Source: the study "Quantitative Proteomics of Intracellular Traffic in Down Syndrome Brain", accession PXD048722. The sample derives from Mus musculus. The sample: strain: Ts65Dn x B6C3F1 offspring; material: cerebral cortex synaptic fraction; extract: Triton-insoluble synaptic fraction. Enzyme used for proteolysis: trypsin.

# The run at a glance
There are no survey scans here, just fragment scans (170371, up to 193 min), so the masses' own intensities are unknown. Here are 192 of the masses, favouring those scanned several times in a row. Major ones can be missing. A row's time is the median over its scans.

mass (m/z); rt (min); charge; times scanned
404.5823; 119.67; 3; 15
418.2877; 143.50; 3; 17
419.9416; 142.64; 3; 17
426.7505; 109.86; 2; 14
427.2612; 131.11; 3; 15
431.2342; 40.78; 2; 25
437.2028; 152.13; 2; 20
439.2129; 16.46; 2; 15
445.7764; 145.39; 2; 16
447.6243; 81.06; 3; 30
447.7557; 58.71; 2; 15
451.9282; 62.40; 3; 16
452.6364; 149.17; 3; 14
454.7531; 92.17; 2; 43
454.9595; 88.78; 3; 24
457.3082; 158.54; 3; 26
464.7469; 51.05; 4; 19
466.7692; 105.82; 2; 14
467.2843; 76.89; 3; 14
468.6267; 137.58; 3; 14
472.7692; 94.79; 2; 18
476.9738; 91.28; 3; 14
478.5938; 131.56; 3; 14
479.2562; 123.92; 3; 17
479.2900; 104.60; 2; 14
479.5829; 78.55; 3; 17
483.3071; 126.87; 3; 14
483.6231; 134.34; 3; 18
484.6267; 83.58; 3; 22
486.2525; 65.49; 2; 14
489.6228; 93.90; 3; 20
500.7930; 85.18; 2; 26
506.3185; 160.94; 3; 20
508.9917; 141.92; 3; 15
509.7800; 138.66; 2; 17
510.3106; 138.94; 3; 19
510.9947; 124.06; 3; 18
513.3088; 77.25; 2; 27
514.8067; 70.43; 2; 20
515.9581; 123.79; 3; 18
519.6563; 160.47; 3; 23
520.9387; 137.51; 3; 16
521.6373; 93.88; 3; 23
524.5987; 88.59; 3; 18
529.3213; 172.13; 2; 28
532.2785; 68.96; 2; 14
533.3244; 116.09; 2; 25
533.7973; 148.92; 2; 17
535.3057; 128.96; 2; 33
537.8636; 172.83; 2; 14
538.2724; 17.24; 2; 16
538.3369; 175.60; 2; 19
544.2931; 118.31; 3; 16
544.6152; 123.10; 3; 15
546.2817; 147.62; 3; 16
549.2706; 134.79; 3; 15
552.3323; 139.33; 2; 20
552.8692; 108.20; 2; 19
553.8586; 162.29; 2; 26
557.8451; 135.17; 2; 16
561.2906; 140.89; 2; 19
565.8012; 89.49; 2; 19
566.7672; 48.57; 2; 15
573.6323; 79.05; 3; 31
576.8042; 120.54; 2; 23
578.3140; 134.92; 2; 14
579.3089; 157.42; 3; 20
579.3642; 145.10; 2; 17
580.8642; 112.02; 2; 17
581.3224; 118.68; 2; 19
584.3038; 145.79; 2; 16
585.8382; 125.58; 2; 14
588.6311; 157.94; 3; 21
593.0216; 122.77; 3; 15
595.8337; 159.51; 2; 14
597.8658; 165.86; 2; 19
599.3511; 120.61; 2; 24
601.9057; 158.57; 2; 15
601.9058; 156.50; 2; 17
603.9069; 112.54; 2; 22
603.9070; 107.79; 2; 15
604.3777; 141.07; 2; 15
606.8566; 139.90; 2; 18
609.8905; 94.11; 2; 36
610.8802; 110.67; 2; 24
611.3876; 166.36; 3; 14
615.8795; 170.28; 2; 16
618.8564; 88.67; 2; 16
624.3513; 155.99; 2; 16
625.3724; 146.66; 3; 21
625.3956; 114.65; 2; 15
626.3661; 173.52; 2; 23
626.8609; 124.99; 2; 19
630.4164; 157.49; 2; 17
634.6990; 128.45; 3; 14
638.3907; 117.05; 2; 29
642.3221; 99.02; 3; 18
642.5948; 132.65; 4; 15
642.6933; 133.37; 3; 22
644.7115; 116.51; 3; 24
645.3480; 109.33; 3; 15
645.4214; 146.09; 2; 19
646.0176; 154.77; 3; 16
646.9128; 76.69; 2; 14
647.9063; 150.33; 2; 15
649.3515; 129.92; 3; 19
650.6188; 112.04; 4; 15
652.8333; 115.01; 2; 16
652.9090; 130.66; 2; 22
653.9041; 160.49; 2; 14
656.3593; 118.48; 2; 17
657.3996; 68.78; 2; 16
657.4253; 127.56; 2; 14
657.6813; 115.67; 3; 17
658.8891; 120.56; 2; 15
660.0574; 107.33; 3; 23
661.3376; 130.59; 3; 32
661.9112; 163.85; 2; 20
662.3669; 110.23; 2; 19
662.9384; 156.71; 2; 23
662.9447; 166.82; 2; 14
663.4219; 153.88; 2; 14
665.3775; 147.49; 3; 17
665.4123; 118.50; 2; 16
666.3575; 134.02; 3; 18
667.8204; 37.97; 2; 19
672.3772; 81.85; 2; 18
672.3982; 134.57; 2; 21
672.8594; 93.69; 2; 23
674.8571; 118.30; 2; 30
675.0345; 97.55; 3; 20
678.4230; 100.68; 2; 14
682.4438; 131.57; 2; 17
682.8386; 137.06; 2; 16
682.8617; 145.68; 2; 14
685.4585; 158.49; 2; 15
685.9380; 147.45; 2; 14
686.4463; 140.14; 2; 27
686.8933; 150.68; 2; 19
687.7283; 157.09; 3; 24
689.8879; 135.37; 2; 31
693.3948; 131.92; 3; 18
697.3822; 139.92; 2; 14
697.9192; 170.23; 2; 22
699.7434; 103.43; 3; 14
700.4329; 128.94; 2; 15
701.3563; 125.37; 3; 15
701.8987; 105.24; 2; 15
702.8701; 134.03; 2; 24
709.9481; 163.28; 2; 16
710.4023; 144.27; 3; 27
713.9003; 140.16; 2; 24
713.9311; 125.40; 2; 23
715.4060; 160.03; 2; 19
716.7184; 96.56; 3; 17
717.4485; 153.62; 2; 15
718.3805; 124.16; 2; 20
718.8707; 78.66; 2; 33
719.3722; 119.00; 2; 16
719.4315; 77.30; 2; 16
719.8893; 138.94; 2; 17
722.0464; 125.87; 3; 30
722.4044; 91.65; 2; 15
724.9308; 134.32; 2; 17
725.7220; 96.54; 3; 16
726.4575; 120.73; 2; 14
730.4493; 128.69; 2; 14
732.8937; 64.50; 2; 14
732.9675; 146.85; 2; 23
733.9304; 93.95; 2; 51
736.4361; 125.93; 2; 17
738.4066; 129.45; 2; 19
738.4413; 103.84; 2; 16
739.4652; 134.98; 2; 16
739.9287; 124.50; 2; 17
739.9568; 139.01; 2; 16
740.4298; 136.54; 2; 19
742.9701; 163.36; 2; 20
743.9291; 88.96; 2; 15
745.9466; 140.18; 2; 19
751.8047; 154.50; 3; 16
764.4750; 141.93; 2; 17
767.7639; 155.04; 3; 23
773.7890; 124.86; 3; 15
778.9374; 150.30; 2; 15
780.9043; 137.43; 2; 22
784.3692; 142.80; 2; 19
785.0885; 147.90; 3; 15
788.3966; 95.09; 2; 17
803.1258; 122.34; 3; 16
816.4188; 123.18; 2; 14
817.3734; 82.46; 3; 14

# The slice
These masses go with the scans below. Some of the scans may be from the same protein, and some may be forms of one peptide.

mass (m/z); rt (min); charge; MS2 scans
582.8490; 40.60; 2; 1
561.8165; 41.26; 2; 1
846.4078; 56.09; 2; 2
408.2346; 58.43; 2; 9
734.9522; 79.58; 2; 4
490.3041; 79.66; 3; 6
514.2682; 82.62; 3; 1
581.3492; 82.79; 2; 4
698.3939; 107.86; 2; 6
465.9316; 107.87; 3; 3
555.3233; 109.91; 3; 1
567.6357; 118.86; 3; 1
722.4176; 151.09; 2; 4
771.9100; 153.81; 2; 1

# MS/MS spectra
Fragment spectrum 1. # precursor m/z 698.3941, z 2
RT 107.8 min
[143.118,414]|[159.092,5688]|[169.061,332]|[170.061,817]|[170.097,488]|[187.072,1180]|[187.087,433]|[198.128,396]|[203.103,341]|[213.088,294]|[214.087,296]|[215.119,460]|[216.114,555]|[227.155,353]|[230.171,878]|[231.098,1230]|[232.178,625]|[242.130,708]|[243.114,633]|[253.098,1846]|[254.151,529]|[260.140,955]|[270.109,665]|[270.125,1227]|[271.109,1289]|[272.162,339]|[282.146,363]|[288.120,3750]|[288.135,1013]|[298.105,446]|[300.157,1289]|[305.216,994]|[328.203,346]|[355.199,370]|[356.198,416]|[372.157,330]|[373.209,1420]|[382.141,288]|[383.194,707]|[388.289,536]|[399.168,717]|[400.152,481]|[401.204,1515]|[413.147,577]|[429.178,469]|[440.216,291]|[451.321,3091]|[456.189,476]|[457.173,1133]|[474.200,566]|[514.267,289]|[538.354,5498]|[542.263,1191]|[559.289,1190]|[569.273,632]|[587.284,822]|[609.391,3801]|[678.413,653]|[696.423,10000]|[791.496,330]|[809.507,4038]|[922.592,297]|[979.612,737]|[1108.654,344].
Peptide matches:
#1 WTEGLISASK[+304.2071] - 0.99
Matched peaks: Imm-W at 159.092 | internal EG-H2O at 169.061 | internal EG at 187.072 | internal TE-CO at 203.103 | internal TE-H2O at 213.088 | internal TE at 231.098 | internal ISA-H2O at 254.151 | a2 at 260.140 | internal TEG-H2O at 270.109 | b2-H2O at 270.125 | internal ISA at 272.162 | internal EGL-H2O at 282.146 | internal TEG at 288.120 | b2 at 288.135 | internal EGL at 300.157 | whole tag at 305.216 | b3-H2O at 399.168 | internal TEGL at 401.204 | y1 at 451.321 | b4-H2O at 456.189 | b4 at 474.200 | y2 at 538.354 | a5 at 559.289 | b5-H2O at 569.273 | b5 at 587.284 | y3 at 609.391 | y4-H2O at 678.413 | y4 at 696.423 | y5-H2O at 791.496 | y5 at 809.507 | y6 at 922.592 | y7 at 979.612 | y8 at 1108.654

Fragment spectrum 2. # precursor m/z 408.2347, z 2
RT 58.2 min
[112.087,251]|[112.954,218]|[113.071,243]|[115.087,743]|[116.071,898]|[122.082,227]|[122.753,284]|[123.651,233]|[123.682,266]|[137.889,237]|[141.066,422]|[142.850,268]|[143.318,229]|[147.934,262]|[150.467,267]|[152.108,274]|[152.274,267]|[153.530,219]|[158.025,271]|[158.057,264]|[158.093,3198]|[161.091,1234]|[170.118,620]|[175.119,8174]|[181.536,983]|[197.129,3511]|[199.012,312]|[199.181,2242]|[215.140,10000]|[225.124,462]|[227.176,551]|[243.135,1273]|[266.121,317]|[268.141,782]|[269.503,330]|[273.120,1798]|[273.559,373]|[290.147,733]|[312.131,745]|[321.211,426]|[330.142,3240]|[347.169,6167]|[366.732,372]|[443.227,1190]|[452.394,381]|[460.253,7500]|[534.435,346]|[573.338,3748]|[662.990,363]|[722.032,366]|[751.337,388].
Peptide matches: unassigned

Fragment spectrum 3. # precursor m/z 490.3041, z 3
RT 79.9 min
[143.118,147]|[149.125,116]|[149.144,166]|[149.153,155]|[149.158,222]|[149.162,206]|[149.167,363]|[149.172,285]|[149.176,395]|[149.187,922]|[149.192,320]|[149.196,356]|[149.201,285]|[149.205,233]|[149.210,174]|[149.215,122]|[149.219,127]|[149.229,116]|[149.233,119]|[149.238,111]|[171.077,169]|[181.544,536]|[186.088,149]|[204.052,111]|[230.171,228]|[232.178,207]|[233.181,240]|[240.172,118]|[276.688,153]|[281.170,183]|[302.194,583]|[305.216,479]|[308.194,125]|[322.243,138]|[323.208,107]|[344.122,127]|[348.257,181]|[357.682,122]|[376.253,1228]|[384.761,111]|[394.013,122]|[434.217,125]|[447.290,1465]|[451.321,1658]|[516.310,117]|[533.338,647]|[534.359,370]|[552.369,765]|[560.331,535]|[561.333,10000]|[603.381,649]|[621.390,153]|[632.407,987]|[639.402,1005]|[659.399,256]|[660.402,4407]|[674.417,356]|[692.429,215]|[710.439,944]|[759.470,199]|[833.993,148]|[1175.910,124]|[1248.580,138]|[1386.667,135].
Peptide matches:
#1 [+304.2071]-AANVVASTK[+304.2071] - 0.99
Matched peaks: internal AN at 186.088 | y2++ at 276.688 | whole tag at 305.216 | a1 at 348.257 | b1 at 376.253 | b2 at 447.290 | y1 at 451.321 | a3 at 533.338 | y2-H2O at 534.359 | y2 at 552.369 | b3 at 561.333 | y3-H2O at 621.390 | a4 at 632.407 | y3 at 639.402 | b4 at 660.402 | y4-H2O at 692.429 | y4 at 710.439 | b5 at 759.470

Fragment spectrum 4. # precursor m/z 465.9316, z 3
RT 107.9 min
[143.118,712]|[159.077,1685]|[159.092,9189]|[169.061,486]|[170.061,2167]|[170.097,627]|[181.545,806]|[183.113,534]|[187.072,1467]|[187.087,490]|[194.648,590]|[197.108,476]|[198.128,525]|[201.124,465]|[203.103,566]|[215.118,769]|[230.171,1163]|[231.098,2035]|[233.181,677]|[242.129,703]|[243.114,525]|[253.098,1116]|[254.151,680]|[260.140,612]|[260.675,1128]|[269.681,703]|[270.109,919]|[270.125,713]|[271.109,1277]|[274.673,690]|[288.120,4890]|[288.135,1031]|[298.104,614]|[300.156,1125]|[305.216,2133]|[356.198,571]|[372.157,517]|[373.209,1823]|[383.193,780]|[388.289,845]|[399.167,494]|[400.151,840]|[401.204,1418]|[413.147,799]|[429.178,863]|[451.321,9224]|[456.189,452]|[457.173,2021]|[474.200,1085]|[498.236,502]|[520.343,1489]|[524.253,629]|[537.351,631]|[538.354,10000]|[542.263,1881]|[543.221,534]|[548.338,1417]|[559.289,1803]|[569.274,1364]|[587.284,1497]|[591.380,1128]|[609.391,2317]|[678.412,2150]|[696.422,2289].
Same neutral mass as scan 1, at another charge and at about the same time. Recurring here: that scan's b2, b4, b5, y1, y2, y3 and y4.
Peptide matches:
#1 WTEGLISASK[+304.2071] - 0.99
Matched peaks: internal SA at 159.077 | Imm-W at 159.092 | internal EG-H2O at 169.061 | internal IS-H2O at 183.113 | internal EG at 187.072 | internal IS at 201.124 | internal TE-CO at 203.103 | internal TE at 231.098 | a2 at 260.140 | y2-H2O++ at 260.675 | y2++ at 269.681 | internal TEG-H2O at 270.109 | b2-H2O at 270.125 | internal TEG at 288.120 | b2 at 288.135 | internal EGL at 300.156 | whole tag at 305.216 | b3-H2O at 399.167 | internal TEGL at 401.204 | y1 at 451.321 | b4-H2O at 456.189 | b4 at 474.200 | y2-H2O at 520.343 | y2 at 538.354 | a5 at 559.289 | b5-H2O at 569.274 | b5 at 587.284 | y3-H2O at 591.380 | y3 at 609.391 | y4-H2O at 678.412 | y4 at 696.422

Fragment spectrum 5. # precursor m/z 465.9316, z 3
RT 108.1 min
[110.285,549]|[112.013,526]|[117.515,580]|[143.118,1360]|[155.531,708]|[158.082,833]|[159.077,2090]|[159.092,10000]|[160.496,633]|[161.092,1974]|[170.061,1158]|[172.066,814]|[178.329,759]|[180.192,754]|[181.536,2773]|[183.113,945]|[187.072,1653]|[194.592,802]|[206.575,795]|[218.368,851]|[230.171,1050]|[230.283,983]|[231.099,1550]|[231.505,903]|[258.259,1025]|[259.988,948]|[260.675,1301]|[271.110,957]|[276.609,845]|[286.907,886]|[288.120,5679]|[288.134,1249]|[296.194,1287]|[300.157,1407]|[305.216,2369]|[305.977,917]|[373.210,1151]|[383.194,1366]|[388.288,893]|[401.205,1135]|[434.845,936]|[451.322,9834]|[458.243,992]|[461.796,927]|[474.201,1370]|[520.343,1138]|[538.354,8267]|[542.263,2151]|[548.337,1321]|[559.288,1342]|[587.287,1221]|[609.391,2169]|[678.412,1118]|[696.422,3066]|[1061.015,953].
The same precursor as scan 4 and at about the same time. The peaks in common include scan 4's b2, b4, b5, y1, y2, y3 and y4.
Peptide matches:
#1 WTEGLISASK[+304.2071] - 0.99
Matched peaks: internal SA at 159.077 | Imm-W at 159.092 | internal EG at 187.072 | internal TE at 231.099 | y2-H2O++ at 260.675 | internal TEG at 288.120 | b2 at 288.134 | y3-H2O++ at 296.194 | internal EGL at 300.157 | whole tag at 305.216 | internal TEGL at 401.205 | y1 at 451.322 | y6++ at 461.796 | b4 at 474.201 | y2-H2O at 520.343 | y2 at 538.354 | a5 at 559.288 | b5 at 587.287 | y3 at 609.391 | y4-H2O at 678.412 | y4 at 696.422

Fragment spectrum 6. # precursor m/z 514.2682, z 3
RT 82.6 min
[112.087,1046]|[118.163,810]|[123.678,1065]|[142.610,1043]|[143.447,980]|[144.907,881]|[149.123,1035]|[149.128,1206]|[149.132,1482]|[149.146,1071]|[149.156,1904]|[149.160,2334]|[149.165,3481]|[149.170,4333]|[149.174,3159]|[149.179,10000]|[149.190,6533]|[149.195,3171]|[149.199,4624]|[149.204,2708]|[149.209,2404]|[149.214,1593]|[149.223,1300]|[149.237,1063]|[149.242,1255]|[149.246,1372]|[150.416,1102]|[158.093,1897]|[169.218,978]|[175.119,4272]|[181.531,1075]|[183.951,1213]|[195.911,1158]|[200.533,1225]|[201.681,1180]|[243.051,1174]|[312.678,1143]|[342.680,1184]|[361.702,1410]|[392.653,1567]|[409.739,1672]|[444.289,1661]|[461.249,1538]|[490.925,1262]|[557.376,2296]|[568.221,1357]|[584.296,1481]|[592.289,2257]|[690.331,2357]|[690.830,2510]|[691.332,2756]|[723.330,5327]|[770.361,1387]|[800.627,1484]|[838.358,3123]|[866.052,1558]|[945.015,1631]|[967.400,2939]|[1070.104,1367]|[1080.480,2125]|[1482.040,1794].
Peptide matches:
#1 [+304.2071]-RIEDMMSQAR - 0.99
Matched peaks: Imm-R-NH3 at 112.087 | y1-NH3 at 158.093 | y1 at 175.119 | b4++ at 409.739 | y4 at 461.249 | b2-NH3 at 557.376 | b7++ at 584.296 | y5 at 592.289 | y6 at 723.330 | y7 at 838.358 | y8 at 967.400 | y9 at 1080.480

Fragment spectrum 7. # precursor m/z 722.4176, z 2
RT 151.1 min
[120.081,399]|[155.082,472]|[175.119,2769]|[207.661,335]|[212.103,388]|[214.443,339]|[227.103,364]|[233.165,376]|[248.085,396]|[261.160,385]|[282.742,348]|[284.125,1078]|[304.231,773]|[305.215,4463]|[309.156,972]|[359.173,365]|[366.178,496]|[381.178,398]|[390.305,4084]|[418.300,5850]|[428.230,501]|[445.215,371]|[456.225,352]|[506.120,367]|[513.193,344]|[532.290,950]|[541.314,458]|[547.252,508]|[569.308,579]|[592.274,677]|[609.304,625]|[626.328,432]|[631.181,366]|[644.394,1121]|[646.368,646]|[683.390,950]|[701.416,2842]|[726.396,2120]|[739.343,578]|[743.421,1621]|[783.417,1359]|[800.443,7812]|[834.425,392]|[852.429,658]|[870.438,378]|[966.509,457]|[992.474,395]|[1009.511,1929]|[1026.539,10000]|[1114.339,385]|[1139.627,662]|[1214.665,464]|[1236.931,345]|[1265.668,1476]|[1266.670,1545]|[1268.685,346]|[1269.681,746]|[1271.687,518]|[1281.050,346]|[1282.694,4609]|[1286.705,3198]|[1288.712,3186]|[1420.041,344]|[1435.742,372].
Peptide matches:
#1 [+304.2071]-LPEGPPNFLR - 0.99
Matched peaks: Imm-F at 120.081 | internal GP at 155.082 | y1 at 175.119 | internal PN at 212.103 | internal PE at 227.103 | internal FL-CO at 233.165 | internal FL at 261.160 | internal PEG at 284.125 | whole tag at 305.215 | internal PPN at 309.156 | internal PNF at 359.173 | internal GPPN at 366.178 | internal PEGP at 381.178 | a1 at 390.305 | b1 at 418.300 | internal PPNF at 456.225 | y4-NH3 at 532.290 | internal PPNFL at 569.308 | internal PEGPPN at 592.274 | b3 at 644.394 | y5 at 646.368 | b4 at 701.416 | y6-NH3 at 726.396 | y6 at 743.421 | y7-NH3 at 783.417 | y7 at 800.443 | y9-NH3 at 1009.511 | y9 at 1026.539

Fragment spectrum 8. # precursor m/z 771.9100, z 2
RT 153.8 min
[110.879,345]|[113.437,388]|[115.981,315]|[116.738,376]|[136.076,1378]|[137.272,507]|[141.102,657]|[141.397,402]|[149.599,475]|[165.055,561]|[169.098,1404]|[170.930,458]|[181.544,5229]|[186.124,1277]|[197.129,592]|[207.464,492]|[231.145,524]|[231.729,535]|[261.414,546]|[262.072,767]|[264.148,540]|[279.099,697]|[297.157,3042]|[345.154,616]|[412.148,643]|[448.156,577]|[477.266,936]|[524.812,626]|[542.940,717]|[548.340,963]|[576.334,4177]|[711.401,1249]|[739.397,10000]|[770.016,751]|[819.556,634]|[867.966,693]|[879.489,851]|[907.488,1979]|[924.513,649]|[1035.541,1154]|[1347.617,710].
Peptide matches:
#1 [+304.2071]-DGVYPAQLVNY - 0.99
Matched peaks: Imm-Y at 136.076 | internal PA-CO at 141.102 | internal PA at 169.098 | y2-NH3 at 279.099 | internal PAQ at 297.157 | b2 at 477.266 | a3 at 548.340 | b3 at 576.334 | a4 at 711.401 | b4 at 739.397 | a6 at 879.489 | b6 at 907.488 | b7 at 1035.541

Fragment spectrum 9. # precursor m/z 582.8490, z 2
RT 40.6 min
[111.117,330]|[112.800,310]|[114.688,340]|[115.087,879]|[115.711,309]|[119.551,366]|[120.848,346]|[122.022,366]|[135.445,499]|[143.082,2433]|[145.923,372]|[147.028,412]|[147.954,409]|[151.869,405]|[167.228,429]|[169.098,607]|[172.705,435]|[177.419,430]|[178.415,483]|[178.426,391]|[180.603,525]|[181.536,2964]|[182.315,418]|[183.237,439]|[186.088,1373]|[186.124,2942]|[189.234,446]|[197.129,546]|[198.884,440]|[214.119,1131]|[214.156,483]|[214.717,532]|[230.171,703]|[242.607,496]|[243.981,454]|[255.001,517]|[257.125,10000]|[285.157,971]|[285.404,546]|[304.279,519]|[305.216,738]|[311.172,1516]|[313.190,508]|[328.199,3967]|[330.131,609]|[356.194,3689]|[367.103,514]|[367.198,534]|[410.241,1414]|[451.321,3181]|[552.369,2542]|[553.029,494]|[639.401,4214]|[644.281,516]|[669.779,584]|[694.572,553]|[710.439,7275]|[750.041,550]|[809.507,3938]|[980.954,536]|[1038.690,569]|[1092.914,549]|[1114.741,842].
Compared with scan 3, the neutral mass is about 304.21 Da lighter. Recurring here: that scan's y1, y2, y3 and y4. Shifted by that mass: scan 3's b2 to 143.082, b3 to 257.125, b4 to 356.194.
Peptide matches:
#1 AANVVASTK[+304.2071] - 0.99
Matched peaks: a2 at 115.087 | b2 at 143.082 | internal AN at 186.088 | internal NV-CO at 186.124 | internal NV at 214.119 | b3 at 257.125 | internal ANV at 285.157 | whole tag at 305.216 | internal NVV at 313.190 | a4 at 328.199 | b4 at 356.194 | y1 at 451.321 | y2 at 552.369 | y3 at 639.401 | y4 at 710.439 | y5 at 809.507

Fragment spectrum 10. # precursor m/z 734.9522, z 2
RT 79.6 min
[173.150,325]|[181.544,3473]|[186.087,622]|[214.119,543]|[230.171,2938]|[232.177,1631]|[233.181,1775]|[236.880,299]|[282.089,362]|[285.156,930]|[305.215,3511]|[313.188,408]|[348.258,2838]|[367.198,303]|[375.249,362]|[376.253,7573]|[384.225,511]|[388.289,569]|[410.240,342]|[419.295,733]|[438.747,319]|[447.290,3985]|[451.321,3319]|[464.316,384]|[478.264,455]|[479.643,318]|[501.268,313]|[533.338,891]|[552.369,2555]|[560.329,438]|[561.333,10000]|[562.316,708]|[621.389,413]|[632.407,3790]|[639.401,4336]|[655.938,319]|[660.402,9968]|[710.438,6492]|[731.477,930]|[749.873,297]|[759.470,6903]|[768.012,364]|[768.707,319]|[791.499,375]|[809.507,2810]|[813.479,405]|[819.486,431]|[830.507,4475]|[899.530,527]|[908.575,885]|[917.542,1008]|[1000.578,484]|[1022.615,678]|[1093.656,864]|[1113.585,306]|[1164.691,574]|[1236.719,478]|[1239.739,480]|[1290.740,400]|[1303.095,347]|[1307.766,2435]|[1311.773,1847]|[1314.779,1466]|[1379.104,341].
Same neutral mass as scan 3, in a different charge state and at about the same time. Recurring here: scan 3's b2, b3, b4, b5, y1, y2, y3 and y4.
Peptide matches:
#1 [+304.2071]-AANVVASTK[+304.2071] - 0.99
Matched peaks: internal AN at 186.087 | internal NV at 214.119 | internal ANV at 285.156 | whole tag at 305.215 | internal NVV at 313.188 | a1 at 348.258 | b1 at 376.253 | internal ANVV at 384.225 | a2 at 419.295 | b2 at 447.290 | y1 at 451.321 | a3 at 533.338 | y2 at 552.369 | b3 at 561.333 | y3-H2O at 621.389 | a4 at 632.407 | y3 at 639.401 | b4 at 660.402 | y4 at 710.438 | a5 at 731.477 | b5 at 759.470 | y5-H2O at 791.499 | y5 at 809.507 | b6-NH3 at 813.479 | b6 at 830.507 | b7-H2O at 899.530 | y6 at 908.575 | b7 at 917.542 | b8-H2O at 1000.578 | y7 at 1022.615 | y8 at 1093.656

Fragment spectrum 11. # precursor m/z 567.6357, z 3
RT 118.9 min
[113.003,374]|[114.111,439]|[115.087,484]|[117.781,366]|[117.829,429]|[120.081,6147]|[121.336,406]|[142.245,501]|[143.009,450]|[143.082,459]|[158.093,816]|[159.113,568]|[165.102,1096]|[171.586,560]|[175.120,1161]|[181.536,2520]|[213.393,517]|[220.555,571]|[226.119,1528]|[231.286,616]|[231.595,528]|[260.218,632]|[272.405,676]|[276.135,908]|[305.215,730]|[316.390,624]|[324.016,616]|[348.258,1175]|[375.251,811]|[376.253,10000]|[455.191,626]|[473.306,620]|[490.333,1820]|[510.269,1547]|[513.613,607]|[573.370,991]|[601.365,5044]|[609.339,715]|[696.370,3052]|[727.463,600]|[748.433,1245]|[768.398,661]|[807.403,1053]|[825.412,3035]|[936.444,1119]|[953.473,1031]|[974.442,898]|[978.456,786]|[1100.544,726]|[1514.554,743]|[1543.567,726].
Peptide matches:
#1 [+304.2071]-APQFQESVTSFR - 0.99
Matched peaks: Imm-F at 120.081 | y1-NH3 at 158.093 | y1 at 175.120 | internal PQ at 226.119 | internal QF at 276.135 | whole tag at 305.215 | a1 at 348.258 | b1 at 376.253 | b2 at 473.306 | y4 at 510.269 | a3 at 573.370 | b3 at 601.365 | y5 at 609.339 | y6 at 696.370 | b4 at 748.433 | y7-H2O at 807.403 | y7 at 825.412 | y8-NH3 at 936.444 | y8 at 953.473 | y9 at 1100.544

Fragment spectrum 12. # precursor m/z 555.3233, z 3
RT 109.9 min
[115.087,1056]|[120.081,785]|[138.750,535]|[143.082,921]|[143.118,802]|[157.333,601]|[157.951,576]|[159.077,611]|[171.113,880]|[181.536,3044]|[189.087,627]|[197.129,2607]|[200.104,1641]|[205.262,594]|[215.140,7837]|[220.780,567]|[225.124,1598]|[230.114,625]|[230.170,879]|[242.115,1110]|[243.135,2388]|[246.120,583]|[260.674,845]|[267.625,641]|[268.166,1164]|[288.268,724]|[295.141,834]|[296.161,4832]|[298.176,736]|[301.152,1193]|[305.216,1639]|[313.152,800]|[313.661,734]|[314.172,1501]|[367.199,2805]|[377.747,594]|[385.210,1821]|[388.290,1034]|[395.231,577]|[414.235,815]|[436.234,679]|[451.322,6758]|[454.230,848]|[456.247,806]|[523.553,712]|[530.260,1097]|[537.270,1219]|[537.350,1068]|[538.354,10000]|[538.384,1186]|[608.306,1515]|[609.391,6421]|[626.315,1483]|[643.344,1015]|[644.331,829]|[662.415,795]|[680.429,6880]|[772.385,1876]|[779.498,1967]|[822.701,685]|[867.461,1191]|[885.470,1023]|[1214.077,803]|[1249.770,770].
Peptide matches:
#1 EIAASTAQLVAASK[+304.2071] - 0.99
Matched peaks: internal AA-CO at 115.087 | internal AA at 143.082 | internal VA-CO at 143.118 | internal AS at 159.077 | internal VA at 171.113 | internal ST at 189.087 | internal AQ at 200.104 | a2 at 215.140 | b2-H2O at 225.124 | internal AAS at 230.114 | b2 at 243.135 | y2-H2O++ at 260.674 | b3-H2O at 296.161 | internal TAQ at 301.152 | whole tag at 305.216 | b3 at 314.172 | b4-H2O at 367.199 | b4 at 385.210 | internal TAQL at 414.235 | y1 at 451.322 | b5-H2O at 454.230 | y2 at 538.354 | y3 at 609.391 | b7-H2O at 626.315 | b7 at 644.331 | y4-H2O at 662.415 | y4 at 680.429 | b8 at 772.385 | y5 at 779.498 | b9-H2O at 867.461 | b9 at 885.470

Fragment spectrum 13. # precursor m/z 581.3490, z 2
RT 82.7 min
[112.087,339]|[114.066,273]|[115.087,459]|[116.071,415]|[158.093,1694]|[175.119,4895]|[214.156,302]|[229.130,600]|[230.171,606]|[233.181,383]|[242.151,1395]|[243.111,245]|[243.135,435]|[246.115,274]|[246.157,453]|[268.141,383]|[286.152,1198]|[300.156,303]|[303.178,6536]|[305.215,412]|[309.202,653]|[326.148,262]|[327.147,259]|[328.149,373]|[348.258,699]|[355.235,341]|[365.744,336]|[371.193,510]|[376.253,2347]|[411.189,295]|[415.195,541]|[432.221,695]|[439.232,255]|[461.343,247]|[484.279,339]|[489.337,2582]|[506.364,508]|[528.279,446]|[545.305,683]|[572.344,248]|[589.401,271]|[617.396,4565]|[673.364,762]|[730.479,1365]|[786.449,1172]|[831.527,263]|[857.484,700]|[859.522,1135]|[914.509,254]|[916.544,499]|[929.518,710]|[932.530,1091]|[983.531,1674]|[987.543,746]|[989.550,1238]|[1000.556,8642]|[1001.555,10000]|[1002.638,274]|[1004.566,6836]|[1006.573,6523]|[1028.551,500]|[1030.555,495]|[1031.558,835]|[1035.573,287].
Peptide matches:
#1 [+304.2071]-ALQLEGAR - 0.99
Matched peaks: Imm-R-NH3 at 112.087 | y1-NH3 at 158.093 | y1 at 175.119 | y2-NH3 at 229.130 | y2 at 246.157 | y3-NH3 at 286.152 | internal LEG at 300.156 | y3 at 303.178 | whole tag at 305.215 | a1 at 348.258 | internal LQL at 355.235 | internal QLE at 371.193 | b1 at 376.253 | y4-NH3 at 415.195 | y4 at 432.221 | a2 at 461.343 | internal LQLE at 484.279 | b2 at 489.337 | y5-NH3 at 528.279 | y5 at 545.305 | precursor-H2O++ at 572.344 | a3 at 589.401 | b3 at 617.396 | y6 at 673.364 | b4 at 730.479 | y7 at 786.449 | a5 at 831.527 | b5 at 859.522 | b6 at 916.544

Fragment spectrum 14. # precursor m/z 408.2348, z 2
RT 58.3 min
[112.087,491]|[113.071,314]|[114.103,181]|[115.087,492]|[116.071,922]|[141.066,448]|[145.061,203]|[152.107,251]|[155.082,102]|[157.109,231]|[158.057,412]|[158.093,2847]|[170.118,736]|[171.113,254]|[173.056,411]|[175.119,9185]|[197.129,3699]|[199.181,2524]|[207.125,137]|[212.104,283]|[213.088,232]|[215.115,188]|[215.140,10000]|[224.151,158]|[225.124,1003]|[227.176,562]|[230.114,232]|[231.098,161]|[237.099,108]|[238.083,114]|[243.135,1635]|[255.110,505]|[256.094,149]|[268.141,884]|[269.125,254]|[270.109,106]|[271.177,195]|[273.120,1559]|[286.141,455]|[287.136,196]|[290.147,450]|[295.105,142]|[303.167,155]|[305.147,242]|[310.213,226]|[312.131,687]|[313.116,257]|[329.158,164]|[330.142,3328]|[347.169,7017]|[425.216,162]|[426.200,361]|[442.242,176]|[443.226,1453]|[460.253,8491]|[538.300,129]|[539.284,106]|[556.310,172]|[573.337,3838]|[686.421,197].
Peptide matches:
#1 [+42.0106]-SILTSPR - 0.55
Matched peaks: Imm-R-NH3 at 112.087 | y1-H2O at 157.109 | y1-NH3 at 158.093 | y1 at 175.119 | internal IL-CO at 199.181 | a2 at 215.140 | b2-H2O at 225.124 | internal IL at 227.176 | b2 at 243.135 | internal TSP at 286.141 | y4-H2O at 442.242 | y4-NH3 at 443.226 | y4 at 460.253 | y5-NH3 at 556.310 | y5 at 573.337 | y6 at 686.421

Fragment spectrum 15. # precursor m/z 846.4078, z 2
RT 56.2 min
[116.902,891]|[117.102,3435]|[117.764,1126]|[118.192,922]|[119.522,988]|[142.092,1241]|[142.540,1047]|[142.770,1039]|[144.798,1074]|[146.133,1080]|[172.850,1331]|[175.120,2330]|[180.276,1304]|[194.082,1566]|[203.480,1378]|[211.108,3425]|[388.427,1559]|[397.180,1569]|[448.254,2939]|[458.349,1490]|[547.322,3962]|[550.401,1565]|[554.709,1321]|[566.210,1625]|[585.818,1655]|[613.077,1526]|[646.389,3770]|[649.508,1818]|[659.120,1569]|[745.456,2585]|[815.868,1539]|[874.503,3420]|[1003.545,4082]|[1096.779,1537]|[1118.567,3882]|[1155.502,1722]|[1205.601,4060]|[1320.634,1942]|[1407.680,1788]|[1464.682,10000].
Peptide matches: unknown

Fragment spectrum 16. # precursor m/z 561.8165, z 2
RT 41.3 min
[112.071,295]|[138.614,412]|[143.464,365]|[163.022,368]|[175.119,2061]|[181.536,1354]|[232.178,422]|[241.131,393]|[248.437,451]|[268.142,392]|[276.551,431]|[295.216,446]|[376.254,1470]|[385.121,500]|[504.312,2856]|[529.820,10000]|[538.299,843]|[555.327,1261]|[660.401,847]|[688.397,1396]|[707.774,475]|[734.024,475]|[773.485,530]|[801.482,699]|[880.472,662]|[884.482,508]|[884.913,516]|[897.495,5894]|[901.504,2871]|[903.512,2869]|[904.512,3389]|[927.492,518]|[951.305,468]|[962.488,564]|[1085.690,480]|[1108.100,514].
Peptide matches:
#1 [+304.2071]-AQPSLM[+15.9949]R - 0.98
Matched peaks: y1 at 175.119 | b1 at 376.254 | b2 at 504.312 | precursor-CH4SO++ at 529.820 | y5-CH4SO at 555.327 | a4 at 660.401 | b4 at 688.397 | a5 at 773.485 | b5 at 801.482

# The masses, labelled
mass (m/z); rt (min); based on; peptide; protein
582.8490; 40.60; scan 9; AANVVASTK[+304.2071]; Hip1r
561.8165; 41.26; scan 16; [+304.2071]-AQPSLM[+15.9949]R; Hip1r
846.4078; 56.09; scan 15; unknown; -
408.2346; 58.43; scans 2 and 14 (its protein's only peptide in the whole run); [+42.0106]-SILTSPR (uncertain); Cfap61, if the peptide is right (rests on one peptide)
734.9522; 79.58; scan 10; [+304.2071]-AANVVASTK[+304.2071]; Hip1r
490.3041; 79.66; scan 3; [+304.2071]-AANVVASTK[+304.2071]; Hip1r
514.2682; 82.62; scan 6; [+304.2071]-RIEDMMSQAR; Hip1r
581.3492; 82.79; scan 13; [+304.2071]-ALQLEGAR; Hip1r
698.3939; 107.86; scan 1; WTEGLISASK[+304.2071]; Hip1r (or a close relative)
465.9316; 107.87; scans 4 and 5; WTEGLISASK[+304.2071]; Hip1r (or a close relative)
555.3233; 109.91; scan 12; EIAASTAQLVAASK[+304.2071]; Hip1r (or a close relative)
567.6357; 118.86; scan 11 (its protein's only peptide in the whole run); [+304.2071]-APQFQESVTSFR; Rprd2 (rests on one peptide)
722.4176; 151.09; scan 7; [+304.2071]-LPEGPPNFLR; Hip1r
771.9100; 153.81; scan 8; [+304.2071]-DGVYPAQLVNY; Hip1r

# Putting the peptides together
- Scans 1, 3, 4, 5, 6, 7, 8, 9, 10, 12, 13 and 16: 8 peptides of Huntingtin-interacting protein 1-related protein (Hip1r, Q9JKY5). These scans cover residues 282-291, 421-428, 748-754, 800-809, 868-877, 909-922, 946-954 and 1058-1068 of its 1068 residues. 2 of the peptides could also come from a close relative.